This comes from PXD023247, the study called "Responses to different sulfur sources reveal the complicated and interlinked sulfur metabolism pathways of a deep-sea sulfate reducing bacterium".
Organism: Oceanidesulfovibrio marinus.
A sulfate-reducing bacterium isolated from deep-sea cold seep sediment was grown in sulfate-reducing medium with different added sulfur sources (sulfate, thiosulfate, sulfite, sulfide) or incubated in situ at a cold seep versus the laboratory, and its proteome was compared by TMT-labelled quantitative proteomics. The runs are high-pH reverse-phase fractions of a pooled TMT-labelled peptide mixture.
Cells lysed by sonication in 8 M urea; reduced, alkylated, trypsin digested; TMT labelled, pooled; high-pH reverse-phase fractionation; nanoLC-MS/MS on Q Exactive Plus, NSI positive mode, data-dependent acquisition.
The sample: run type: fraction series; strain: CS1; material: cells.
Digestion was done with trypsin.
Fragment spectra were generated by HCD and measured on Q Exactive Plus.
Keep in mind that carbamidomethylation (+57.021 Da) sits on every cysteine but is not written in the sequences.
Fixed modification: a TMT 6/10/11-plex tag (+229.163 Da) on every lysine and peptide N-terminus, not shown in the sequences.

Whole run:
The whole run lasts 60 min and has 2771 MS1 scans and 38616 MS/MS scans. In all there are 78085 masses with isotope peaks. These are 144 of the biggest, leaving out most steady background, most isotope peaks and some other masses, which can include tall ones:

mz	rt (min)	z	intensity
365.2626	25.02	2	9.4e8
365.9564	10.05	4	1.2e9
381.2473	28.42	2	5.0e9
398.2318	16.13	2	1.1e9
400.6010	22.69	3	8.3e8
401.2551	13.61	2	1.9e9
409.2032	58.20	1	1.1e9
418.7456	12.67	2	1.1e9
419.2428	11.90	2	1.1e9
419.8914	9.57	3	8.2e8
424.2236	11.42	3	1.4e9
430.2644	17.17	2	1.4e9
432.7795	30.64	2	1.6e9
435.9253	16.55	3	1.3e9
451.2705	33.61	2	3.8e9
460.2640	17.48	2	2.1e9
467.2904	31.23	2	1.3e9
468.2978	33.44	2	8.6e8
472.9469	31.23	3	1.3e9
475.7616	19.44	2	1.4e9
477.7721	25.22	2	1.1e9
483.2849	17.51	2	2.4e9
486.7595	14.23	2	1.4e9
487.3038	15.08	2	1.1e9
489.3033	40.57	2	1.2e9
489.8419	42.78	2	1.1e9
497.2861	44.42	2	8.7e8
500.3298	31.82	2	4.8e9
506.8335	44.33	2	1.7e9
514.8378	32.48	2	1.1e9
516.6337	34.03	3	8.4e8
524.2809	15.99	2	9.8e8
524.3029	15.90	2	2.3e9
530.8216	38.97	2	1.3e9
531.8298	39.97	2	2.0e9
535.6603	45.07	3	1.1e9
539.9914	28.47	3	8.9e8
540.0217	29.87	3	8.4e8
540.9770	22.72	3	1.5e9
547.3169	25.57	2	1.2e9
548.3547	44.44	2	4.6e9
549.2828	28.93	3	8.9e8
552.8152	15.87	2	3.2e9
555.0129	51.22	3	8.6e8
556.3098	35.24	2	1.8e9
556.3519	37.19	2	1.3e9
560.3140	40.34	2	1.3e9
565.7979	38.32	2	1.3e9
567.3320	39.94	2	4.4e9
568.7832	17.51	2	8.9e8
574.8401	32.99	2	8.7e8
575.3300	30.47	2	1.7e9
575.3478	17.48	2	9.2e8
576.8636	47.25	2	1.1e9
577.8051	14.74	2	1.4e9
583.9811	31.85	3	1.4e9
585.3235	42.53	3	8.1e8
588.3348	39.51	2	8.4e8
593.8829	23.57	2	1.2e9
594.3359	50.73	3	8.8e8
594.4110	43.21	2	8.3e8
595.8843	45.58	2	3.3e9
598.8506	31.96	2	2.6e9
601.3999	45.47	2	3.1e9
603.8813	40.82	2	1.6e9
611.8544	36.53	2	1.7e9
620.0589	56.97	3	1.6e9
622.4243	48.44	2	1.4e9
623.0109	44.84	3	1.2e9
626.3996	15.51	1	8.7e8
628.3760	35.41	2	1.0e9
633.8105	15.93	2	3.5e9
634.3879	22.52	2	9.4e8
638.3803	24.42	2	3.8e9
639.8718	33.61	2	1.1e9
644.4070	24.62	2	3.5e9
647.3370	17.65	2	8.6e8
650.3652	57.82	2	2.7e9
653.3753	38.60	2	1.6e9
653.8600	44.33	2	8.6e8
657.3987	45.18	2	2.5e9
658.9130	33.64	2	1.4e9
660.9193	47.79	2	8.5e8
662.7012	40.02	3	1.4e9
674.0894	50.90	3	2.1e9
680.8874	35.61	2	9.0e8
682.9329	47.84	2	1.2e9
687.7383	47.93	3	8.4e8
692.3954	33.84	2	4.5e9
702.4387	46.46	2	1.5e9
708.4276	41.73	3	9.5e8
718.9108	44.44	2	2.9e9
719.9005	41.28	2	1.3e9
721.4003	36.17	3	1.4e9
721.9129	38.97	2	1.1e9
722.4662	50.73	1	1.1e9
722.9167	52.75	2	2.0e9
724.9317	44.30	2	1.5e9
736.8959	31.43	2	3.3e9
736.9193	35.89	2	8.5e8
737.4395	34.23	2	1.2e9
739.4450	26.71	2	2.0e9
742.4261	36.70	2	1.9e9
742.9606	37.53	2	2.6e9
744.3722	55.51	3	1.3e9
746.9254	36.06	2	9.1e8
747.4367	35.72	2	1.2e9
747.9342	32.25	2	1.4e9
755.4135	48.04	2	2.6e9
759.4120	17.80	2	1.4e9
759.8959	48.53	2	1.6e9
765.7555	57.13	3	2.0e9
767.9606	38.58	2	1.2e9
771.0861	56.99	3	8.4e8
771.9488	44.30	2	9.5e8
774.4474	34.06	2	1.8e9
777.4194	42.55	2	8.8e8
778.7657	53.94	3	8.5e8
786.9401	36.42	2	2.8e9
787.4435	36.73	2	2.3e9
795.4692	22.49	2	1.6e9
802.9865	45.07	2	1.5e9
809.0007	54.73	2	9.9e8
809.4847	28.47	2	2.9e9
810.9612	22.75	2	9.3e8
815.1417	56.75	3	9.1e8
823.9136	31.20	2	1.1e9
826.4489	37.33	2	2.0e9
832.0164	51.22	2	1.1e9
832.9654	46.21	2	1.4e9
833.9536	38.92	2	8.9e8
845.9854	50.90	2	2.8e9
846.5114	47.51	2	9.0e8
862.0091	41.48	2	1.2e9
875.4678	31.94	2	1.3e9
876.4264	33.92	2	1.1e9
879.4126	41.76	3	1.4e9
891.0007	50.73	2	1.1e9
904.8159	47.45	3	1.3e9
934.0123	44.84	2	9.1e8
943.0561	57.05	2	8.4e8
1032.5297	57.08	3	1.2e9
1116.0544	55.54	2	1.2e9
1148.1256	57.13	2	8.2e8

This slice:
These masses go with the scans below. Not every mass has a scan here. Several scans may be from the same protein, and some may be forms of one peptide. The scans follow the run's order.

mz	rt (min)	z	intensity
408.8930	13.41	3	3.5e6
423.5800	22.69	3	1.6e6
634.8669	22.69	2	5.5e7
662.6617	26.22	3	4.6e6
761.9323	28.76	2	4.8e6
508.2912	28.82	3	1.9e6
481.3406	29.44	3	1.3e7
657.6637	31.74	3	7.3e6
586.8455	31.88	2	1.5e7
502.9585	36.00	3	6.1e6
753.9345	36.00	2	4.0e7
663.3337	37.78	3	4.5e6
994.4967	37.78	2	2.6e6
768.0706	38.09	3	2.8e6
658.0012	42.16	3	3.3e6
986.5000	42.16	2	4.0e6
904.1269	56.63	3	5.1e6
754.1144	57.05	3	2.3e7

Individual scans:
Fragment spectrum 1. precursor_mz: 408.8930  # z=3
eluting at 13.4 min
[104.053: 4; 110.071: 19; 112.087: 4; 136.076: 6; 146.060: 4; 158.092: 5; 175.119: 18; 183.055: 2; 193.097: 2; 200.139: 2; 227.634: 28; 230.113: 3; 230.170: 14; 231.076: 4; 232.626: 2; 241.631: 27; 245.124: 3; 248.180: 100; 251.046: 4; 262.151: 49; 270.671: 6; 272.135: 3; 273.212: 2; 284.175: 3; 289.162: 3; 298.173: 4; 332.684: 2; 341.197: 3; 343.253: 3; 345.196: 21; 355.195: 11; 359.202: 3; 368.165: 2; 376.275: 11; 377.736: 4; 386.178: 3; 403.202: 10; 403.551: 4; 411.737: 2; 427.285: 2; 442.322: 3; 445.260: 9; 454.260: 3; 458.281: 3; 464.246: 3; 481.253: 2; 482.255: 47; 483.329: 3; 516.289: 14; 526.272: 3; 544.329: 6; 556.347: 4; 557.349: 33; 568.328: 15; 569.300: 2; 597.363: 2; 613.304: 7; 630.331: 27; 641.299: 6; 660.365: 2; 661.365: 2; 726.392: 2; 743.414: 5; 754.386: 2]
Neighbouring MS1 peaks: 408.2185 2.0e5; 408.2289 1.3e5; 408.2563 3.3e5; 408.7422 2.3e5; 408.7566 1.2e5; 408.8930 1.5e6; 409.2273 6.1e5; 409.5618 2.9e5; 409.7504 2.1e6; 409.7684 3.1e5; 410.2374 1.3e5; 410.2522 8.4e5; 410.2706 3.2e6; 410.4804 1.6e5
Peak assignments:
y1 +R: 175.119
y2 +N: 289.162
y3 +N: 403.202
y4 +L: 516.289
y5 +N: 630.331
y6 +L: 743.414
b1 +N(deam): 345.196
b2 +H: 482.255
b2^2: 241.631
b3^2 +L: 298.173
b4^2 +N: 355.195
b5^2 +L: 411.737
y1-NH3: 158.092
y2-NH3: 272.135
y3-NH3: 386.178
y5-NH3: 613.304
y6-NH3: 726.392
b2-H2O: 464.246
b2-H2O^2: 232.626
a2: 454.260
immonium H: 110.071
immonium R-NH3: 112.087
intact tag: 230.170
Match: N(deam)HLNLNNR (confidence 0.99)
From: UDP-N-acetylmuramoyl-tripeptide--D-alanyl-D-alanine ligase (murF, A0ABX6NGI0)

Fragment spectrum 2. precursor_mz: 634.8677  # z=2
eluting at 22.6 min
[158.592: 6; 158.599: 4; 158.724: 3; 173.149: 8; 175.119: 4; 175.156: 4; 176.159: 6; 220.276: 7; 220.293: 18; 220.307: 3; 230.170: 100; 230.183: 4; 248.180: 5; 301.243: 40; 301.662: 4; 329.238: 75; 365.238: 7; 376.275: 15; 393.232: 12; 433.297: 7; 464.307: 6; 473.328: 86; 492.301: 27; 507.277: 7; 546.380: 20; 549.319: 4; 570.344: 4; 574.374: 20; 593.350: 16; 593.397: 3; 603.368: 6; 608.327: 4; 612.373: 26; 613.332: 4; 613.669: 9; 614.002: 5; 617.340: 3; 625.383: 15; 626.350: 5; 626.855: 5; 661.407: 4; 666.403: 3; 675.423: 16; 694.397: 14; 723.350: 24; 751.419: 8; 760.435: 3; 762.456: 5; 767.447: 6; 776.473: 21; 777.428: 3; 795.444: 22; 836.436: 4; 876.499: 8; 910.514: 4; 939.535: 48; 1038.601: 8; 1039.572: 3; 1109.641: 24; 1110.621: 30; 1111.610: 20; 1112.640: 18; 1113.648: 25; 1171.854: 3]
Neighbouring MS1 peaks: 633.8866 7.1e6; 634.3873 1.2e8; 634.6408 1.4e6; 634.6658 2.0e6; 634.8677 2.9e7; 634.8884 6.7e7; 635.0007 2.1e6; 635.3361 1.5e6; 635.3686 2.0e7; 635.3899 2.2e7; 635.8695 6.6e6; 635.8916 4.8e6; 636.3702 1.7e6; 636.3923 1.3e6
Peak assignments:
y1 +K: 376.275
y2 +G: 433.297
y3 +I: 546.380
y4 +D: 661.407
y5 +T: 762.456
y6 +N: 876.499
b1 +Y: 393.232
b2 +N: 507.277
b3 +T: 608.327
b4 +D: 723.350
b5 +I: 836.436
a1: 365.238
prec-NH3^2: 626.350
intact tag: 230.170
prec-NH3^2+i: 626.855
Match: YNTDIGK (confidence 0.90)
From: Flagellar biosynthesis protein FlgA (DQK91_14345, A0A6P1ZDE8)
Probable co-eluting peptide: VYTTTPK, 2+, precursor 634.39. Ions: y2 473.328, b2 492.301, y3 574.374, b3 593.350, y4 675.423, b4 694.397, y5 776.473, b5 795.444, y6 939.535

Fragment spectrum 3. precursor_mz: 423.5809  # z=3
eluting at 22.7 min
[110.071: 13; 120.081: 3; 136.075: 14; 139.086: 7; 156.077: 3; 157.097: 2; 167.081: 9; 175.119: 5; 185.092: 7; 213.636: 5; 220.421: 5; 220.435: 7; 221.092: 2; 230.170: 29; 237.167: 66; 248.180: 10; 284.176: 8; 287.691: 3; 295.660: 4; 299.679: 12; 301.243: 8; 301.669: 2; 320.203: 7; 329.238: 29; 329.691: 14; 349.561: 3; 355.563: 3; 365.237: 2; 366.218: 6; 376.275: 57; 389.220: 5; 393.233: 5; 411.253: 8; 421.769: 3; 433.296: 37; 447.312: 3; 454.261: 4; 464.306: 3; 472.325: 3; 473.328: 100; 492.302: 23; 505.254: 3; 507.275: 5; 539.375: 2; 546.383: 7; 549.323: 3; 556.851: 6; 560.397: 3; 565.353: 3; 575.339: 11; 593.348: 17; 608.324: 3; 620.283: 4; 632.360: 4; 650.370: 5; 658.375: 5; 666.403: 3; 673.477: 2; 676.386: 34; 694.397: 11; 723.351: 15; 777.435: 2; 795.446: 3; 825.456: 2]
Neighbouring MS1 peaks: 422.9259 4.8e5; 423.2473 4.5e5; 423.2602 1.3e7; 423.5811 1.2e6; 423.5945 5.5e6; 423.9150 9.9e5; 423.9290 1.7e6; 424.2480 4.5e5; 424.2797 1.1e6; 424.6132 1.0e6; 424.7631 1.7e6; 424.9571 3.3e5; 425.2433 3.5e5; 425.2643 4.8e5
Same neutral mass as scan 2, in a different charge state and at about the same time. Shared peaks include scan 2's b1, b2, b3, b4, y1, y2 and y3.
Peak assignments:
y1 +K: 376.275
y2 +G: 433.296
y3 +I: 546.383
b1 +Y: 393.233
b2 +N: 507.275
b3 +T: 608.324
b4 +D: 723.351
a1: 365.237
immonium Y: 136.075
intact tag: 230.170
Match: YNTDIGK (confidence 0.98)
From: Flagellar biosynthesis protein FlgA (DQK91_14345, A0A6P1ZDE8)

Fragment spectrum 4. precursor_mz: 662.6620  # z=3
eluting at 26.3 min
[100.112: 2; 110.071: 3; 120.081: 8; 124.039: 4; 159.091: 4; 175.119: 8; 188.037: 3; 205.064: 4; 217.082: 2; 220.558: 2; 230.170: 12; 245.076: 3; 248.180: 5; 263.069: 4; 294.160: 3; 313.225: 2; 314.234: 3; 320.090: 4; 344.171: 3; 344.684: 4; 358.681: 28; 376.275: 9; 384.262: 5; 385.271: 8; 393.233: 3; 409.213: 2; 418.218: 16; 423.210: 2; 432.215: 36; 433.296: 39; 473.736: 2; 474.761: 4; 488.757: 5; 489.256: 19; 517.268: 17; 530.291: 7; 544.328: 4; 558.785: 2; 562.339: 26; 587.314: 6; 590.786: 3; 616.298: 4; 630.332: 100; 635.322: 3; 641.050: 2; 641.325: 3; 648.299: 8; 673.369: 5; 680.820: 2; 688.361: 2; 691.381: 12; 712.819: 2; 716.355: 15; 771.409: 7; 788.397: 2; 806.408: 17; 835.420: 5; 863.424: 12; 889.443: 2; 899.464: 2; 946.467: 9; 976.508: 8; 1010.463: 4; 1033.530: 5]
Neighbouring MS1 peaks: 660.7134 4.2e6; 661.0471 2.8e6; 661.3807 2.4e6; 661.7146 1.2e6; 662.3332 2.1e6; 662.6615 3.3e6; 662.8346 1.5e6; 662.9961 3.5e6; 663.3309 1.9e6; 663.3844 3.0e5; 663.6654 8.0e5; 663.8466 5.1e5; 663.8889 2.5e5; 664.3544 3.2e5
Peak assignments:
y1 +K: 376.275
y2 +G: 433.296
y3 +E: 562.339
y4 +E: 691.381
y5 +D: 806.408
y7 +GM(ox): 1010.463
b1 +Y: 393.233
b2 +H: 530.291
b3 +G: 587.314
b3^2: 294.160
b4 +E: 716.355
b4^2: 358.681
b5 +F: 863.424
b5^2: 432.215
b6 +L: 976.508
b6^2: 488.757
b7 +G: 1033.530
b7^2: 517.268
b8^2 +M(ox): 590.786
b9^2 +D: 648.299
b10^2 +E: 712.819
y3-H2O: 544.328
y4-H2O: 673.369
y5-H2O: 788.397
y6-CH4SO: 889.443
y7-CH4SO: 946.467
b5-H2O^2: 423.210
a4: 688.361
prec-CH4SO^3: 641.325
GM(ox) internal: 205.064
DE-CO internal: 217.082
DE internal: 245.076
M(ox)D internal: 263.069
GM(ox)D internal: 320.090
immonium H: 110.071
immonium F: 120.081
intact tag: 230.170
Match: YHGEFLGM(ox)DEEGK (confidence 0.99)
From: UDP-N-acetylmuramoyl-tripeptide--D-alanyl-D-alanine ligase (murF, A0ABX6NGI0)

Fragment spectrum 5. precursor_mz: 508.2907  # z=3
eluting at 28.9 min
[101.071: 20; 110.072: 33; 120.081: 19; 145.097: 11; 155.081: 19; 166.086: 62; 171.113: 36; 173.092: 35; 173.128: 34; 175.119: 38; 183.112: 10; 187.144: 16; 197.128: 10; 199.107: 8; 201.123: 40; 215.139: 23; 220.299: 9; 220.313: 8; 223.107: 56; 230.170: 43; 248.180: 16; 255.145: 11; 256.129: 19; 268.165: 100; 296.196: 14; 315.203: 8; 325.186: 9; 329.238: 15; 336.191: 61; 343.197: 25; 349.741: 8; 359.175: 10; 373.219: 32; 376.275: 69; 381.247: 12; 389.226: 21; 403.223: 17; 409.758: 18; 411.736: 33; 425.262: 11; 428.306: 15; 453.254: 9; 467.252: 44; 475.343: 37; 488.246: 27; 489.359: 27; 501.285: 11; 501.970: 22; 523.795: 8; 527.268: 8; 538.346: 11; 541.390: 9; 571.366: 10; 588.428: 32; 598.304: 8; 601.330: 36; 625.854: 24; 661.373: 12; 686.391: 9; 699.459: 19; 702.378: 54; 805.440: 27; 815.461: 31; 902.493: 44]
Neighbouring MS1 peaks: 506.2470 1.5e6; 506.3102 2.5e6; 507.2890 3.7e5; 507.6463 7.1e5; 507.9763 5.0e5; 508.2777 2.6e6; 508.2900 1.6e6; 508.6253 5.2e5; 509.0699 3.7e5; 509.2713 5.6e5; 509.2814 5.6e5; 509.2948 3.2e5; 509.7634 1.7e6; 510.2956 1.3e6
Peak assignments:
y1 +K: 376.275
y2 +L: 489.359
y3 +V: 588.428
b3 +DVG: 501.285
y4-H2O: 699.459
intact tag: 230.170
Match: DVGM(ox)SAEVLK (confidence 0.90)
From: HDOD domain-containing protein (DQK91_15395, A0A6P1ZD48)

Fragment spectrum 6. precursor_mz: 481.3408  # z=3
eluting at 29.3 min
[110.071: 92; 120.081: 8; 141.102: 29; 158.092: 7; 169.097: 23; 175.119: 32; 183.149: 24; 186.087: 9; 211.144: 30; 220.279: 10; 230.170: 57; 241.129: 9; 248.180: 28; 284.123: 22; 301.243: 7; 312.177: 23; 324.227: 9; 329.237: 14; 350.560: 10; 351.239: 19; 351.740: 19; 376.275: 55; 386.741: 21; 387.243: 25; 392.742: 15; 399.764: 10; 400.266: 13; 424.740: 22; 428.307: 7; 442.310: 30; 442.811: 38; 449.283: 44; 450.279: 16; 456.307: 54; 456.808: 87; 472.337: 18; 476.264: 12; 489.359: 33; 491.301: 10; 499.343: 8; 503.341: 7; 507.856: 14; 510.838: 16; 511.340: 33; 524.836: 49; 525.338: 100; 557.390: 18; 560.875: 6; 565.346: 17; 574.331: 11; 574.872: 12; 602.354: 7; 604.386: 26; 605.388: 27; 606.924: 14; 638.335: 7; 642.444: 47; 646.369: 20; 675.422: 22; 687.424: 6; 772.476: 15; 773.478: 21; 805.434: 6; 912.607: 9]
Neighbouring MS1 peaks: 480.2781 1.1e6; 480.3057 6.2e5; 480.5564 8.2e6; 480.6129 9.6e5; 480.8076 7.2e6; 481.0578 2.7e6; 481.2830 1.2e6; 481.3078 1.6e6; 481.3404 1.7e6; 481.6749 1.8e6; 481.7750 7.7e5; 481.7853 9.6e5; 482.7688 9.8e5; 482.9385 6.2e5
Peak assignments:
y1 +K: 376.275
y4^2 +PIK: 472.337
y5^2 +A: 507.856
y6^2 +V: 557.390
b1 +V: 329.237
b2 +V: 428.307
b3 +A: 499.343
a1: 301.243
intact tag: 230.170
Match: VVAPIKK (confidence 0.55); other (confidence 0.45)
From: Flagellar biosynthesis protein FlgA (DQK91_14345, A0A6P1ZDE8), if the peptide is right

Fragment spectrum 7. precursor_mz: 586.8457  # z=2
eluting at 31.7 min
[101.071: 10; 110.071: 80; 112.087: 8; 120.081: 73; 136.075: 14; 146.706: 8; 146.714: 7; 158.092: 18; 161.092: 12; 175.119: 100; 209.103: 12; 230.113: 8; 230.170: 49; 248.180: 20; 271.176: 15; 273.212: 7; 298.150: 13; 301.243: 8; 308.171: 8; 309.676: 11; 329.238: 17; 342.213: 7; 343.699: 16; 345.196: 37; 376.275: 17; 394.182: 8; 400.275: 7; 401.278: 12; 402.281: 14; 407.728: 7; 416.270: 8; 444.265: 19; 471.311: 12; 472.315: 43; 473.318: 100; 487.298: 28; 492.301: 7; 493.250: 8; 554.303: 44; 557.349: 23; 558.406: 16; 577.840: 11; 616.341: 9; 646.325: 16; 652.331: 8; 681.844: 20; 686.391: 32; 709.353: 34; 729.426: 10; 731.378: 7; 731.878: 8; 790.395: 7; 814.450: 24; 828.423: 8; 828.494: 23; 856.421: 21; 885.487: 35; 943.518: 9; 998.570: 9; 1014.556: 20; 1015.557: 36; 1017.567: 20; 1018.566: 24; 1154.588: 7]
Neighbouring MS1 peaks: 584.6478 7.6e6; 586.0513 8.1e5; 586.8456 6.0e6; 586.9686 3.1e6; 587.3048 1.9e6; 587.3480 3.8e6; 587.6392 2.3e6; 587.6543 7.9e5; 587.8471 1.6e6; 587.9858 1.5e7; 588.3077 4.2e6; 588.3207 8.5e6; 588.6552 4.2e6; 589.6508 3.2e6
Peak assignments:
y1 +R: 175.119
y4 +QAL: 487.298
y5 +E: 616.341
y6 +I: 729.426
y7 +V: 828.494
b1 +D: 345.196
b2 +V: 444.265
b3 +I: 557.349
b4 +E: 686.391
b5 +Q: 814.450
b6 +A: 885.487
b7 +L: 998.570
y1-NH3: 158.092
y2-NH3: 271.176
y3-NH3: 342.213
a2: 416.270
prec-H2O^2: 577.840
immonium Q: 101.071
immonium R-NH3: 112.087
intact tag: 230.170
Match: DVIEQALR (confidence 0.99)
From: HDOD domain-containing protein (DQK91_15395, A0A6P1ZD48)

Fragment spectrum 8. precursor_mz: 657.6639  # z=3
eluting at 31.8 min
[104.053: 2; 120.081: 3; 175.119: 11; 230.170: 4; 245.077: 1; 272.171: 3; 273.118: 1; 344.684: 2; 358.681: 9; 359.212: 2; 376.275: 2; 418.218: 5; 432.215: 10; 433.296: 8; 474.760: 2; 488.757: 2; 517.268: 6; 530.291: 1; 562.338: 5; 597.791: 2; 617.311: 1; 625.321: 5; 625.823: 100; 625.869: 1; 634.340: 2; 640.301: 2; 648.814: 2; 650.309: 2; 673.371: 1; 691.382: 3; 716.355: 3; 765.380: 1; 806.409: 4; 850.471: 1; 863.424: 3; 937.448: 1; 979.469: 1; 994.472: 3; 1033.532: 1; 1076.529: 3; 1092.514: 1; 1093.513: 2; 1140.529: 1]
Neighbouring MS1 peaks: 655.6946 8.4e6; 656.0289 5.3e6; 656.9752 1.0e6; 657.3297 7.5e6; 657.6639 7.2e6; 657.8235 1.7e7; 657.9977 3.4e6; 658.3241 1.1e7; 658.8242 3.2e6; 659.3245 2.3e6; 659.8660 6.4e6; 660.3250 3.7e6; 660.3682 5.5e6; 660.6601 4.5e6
Peak assignments:
y1 +K: 376.275
y2 +G: 433.296
y3 +E: 562.338
y4 +E: 691.382
y5 +D: 806.409
y6 +M: 937.448
y7 +G: 994.472
b2 +YH: 530.291
b4 +GE: 716.355
b4^2: 358.681
b5 +F: 863.424
b5^2: 432.215
b6^2 +L: 488.757
b7 +G: 1033.532
b7^2: 517.268
b9^2 +MD: 640.301
y4-H2O: 673.371
immonium M: 104.053
immonium F: 120.081
intact tag: 230.170
Match: YHGEFLGMDEEGK as its M+1 isotope (confidence 0.99)
From: UDP-N-acetylmuramoyl-tripeptide--D-alanyl-D-alanine ligase (murF, A0ABX6NGI0)

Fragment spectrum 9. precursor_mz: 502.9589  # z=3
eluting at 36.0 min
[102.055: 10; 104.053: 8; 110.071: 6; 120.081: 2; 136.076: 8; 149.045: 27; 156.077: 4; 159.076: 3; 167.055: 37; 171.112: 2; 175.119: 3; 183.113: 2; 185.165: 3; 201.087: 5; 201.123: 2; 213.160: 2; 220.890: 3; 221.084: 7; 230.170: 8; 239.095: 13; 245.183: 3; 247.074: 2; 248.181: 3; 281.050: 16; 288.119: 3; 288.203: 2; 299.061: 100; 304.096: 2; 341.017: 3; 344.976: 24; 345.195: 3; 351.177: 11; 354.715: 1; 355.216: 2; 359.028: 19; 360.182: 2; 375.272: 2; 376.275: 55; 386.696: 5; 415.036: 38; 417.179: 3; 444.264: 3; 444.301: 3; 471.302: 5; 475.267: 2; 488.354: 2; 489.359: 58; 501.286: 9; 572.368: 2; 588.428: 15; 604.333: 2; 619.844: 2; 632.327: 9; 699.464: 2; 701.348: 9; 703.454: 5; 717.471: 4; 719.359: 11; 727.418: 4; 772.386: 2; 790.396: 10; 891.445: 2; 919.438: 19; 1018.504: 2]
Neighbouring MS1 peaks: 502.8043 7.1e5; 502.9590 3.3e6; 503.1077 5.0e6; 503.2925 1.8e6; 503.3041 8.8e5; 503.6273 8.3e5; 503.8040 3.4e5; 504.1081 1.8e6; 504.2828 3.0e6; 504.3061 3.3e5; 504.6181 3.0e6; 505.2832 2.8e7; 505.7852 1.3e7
Against scan 5, the neutral mass is about 16.00 Da lighter. The peaks in common include that scan's b3, y1, y2 and y3.
Peak assignments:
y1 +K: 376.275
y2 +L: 489.359
y2^2: 245.183
y3 +V: 588.428
y4 +E: 717.471
b1 +D: 345.195
b2 +V: 444.264
b3 +G: 501.286
b4 +M: 632.327
b5 +S: 719.359
b6 +A: 790.396
b7 +E: 919.438
b8 +V: 1018.504
y4-H2O: 699.464
b5-H2O: 701.348
b6-H2O: 772.386
a4: 604.333
a7: 891.445
SAE internal: 288.119
immonium E: 102.055
immonium M: 104.053
intact tag: 230.170
Match: DVGMSAEVLK (confidence 0.99)
From: HDOD domain-containing protein (DQK91_15395, A0A6P1ZD48)

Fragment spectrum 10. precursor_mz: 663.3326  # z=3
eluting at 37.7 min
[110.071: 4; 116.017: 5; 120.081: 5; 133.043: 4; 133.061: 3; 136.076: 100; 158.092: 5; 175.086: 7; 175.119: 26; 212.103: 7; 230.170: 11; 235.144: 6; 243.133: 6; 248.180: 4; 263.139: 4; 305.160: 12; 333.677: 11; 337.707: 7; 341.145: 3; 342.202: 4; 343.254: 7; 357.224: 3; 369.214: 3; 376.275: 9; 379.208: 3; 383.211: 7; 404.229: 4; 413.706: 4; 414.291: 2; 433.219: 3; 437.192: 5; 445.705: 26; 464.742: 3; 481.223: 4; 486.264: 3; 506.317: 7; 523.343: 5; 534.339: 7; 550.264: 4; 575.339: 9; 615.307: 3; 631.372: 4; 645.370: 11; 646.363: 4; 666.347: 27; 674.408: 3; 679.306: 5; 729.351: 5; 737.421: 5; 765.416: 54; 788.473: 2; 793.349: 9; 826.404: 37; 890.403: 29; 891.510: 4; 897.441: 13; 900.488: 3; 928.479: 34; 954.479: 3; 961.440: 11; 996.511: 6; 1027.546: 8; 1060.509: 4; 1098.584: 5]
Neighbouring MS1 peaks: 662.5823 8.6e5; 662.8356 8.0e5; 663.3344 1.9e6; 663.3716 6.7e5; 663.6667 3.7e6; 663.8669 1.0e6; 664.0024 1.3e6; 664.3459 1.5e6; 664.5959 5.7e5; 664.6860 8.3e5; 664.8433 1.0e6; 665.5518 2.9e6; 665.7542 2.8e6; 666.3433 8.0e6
Peak assignments:
y1 +R: 175.119
y4 +EM(ox)V: 550.264
y5 +E: 679.306
y6 +N: 793.349
y7 +P: 890.403
y7^2: 445.705
y8 +A: 961.440
y8^2: 481.223
y9 +V: 1060.509
b1 +I: 343.254
b2 +Y: 506.317
b3 +C: 666.347
b4 +V: 765.416
b5 +Y: 928.479
b6 +V: 1027.546
b7 +A: 1098.584
y1-NH3: 158.092
y3-CH4SO: 357.224
y4-CH4SO: 486.264
y5-CH4SO: 615.307
y6-CH4SO: 729.351
y7-CH4SO: 826.404
y7-CH4SO^2: 413.706
y7-NH3^2: 437.192
y8-CH4SO: 897.441
y9-CH4SO: 996.511
a4: 737.421
a5: 900.488
PN internal: 212.103
VY-CO internal: 235.144
VY internal: 263.139
PNE internal: 341.145
immonium C(cam): 133.043
immonium Y: 136.076
intact tag: 230.170
Match: IYCVYVAPNEEM(ox)VR (confidence 0.99)
From: DUF4242 domain-containing protein (DQK91_01480, A0A6P1ZKZ9)

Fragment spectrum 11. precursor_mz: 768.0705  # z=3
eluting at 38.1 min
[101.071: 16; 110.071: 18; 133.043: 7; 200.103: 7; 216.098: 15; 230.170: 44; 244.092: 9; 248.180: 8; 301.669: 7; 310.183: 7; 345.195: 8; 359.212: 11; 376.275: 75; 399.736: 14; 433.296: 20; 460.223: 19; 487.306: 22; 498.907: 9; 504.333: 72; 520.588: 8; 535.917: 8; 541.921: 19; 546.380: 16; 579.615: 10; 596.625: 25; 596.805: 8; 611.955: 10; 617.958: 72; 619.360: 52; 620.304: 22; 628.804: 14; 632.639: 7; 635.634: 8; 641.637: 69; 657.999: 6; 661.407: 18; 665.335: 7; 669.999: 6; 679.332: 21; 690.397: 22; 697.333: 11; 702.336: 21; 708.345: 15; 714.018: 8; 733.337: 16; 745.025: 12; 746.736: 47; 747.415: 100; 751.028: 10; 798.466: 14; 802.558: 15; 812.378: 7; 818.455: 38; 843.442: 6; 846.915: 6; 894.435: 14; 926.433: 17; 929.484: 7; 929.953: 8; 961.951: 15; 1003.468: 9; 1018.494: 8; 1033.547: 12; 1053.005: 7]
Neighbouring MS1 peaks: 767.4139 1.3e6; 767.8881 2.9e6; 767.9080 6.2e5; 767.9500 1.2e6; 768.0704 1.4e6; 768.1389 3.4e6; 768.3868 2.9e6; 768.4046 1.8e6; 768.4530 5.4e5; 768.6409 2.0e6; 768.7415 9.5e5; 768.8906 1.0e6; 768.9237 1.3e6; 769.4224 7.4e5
Peak assignments:
y1 +K: 376.275
y2 +G: 433.296
y3 +I: 546.380
y4 +D: 661.407
y5 +H: 798.466
y5^2: 399.736
b1 +E: 359.212
b6: 843.442
b7 +C: 1003.468
prec-CH4SO^3: 746.736
immonium H: 110.071
immonium C(cam): 133.043
intact tag: 230.170
Match: ELADNACIAGM(ox)LHDIGK (confidence 0.99)
From: HDOD domain-containing protein (DQK91_15395, A0A6P1ZD48)

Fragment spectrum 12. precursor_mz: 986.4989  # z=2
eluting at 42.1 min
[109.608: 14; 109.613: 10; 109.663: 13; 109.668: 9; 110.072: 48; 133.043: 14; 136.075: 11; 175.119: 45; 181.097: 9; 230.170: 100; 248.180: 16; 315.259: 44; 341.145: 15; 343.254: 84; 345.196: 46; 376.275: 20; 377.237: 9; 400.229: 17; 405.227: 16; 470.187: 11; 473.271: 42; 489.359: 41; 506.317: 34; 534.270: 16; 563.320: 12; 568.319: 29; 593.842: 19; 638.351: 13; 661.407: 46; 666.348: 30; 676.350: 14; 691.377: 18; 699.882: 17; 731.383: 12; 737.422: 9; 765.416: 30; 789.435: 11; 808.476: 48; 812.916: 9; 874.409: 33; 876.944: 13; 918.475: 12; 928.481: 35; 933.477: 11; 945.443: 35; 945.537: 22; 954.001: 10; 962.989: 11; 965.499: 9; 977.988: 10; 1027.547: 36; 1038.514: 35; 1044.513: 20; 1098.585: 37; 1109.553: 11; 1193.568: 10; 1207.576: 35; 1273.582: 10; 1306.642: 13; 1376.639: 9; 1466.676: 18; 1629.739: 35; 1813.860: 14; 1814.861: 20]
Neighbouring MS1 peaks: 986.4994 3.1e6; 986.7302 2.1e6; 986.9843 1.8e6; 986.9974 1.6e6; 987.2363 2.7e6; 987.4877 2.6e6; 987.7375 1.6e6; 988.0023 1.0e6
Compared with scan 10, this peptide measures about 15.99 Da lighter. The peaks in common include scan 10's b1, b2, b3, b4, b5, b6, b7 and y1. Moved by the same mass: scan 10's y4 to 534.270, y7 to 874.409, y8 to 945.443, y9 to 1044.513.
Peak assignments:
y1 +R: 175.119
y3 +MV: 405.227
y4 +E: 534.270
y7 +PNE: 874.409
y8 +A: 945.443
y9 +V: 1044.513
y10 +Y: 1207.576
y11 +V: 1306.642
y12 +C: 1466.676
y13 +Y: 1629.739
b1 +I: 343.254
b2 +Y: 506.317
b3 +C: 666.348
b4 +V: 765.416
b5 +Y: 928.481
b6 +V: 1027.547
b7 +A: 1098.585
a1: 315.259
a3: 638.351
a4: 737.422
prec-NH3^2: 977.988
PNE internal: 341.145
PNEE internal: 470.187
immonium C(cam): 133.043
immonium Y: 136.075
intact tag: 230.170
Match: IYCVYVAPNEEMVR (confidence 0.99)
From: DUF4242 domain-containing protein (DQK91_01480, A0A6P1ZKZ9)

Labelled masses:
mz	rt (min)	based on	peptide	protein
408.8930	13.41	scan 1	N(deam)HLNLNNR	murF
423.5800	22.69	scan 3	YNTDIGK	Flagellar biosynthesis protein FlgA (A0A6P1ZDE8)
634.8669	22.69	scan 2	YNTDIGK	Flagellar biosynthesis protein FlgA (A0A6P1ZDE8)
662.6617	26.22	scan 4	YHGEFLGM(ox)DEEGK	murF
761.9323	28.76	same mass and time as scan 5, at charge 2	DVGM(ox)SAEVLK	HDOD domain-containing protein (A0A6P1ZD48)
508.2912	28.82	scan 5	DVGM(ox)SAEVLK	HDOD domain-containing protein (A0A6P1ZD48)
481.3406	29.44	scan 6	VVAPIKK (uncertain)	Flagellar biosynthesis protein FlgA (A0A6P1ZDE8), if the peptide is right
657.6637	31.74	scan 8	YHGEFLGMDEEGK as its M+1 isotope	murF
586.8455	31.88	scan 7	DVIEQALR	HDOD domain-containing protein (A0A6P1ZD48)
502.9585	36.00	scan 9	DVGMSAEVLK	HDOD domain-containing protein (A0A6P1ZD48)
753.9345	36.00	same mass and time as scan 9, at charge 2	DVGMSAEVLK	HDOD domain-containing protein (A0A6P1ZD48)
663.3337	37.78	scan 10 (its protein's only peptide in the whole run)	IYCVYVAPNEEM(ox)VR	DUF4242 domain-containing protein (A0A6P1ZKZ9) (rests on one peptide)
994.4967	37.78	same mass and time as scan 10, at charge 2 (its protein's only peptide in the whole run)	IYCVYVAPNEEM(ox)VR	DUF4242 domain-containing protein (A0A6P1ZKZ9) (rests on one peptide)
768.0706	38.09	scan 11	ELADNACIAGM(ox)LHDIGK	HDOD domain-containing protein (A0A6P1ZD48)
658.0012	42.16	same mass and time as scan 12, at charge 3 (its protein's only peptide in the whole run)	IYCVYVAPNEEMVR	DUF4242 domain-containing protein (A0A6P1ZKZ9) (rests on one peptide)
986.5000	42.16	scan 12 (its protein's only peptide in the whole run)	IYCVYVAPNEEMVR	DUF4242 domain-containing protein (A0A6P1ZKZ9) (rests on one peptide)
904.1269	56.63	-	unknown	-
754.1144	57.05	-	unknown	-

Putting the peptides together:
- Scans 1, 4 and 8: 2 peptides of UDP-N-acetylmuramoyl-tripeptide--D-alanyl-D-alanine ligase (murF, A0ABX6NGI0). These scans cover residues 139-146 and 265-277 of its 478 residues.
- Scans 5, 7, 9 and 11: 3 peptides of HDOD domain-containing protein (DQK91_15395, A0A6P1ZD48). These scans cover residues 114-121, 172-181 and 258-274 of its 411 residues.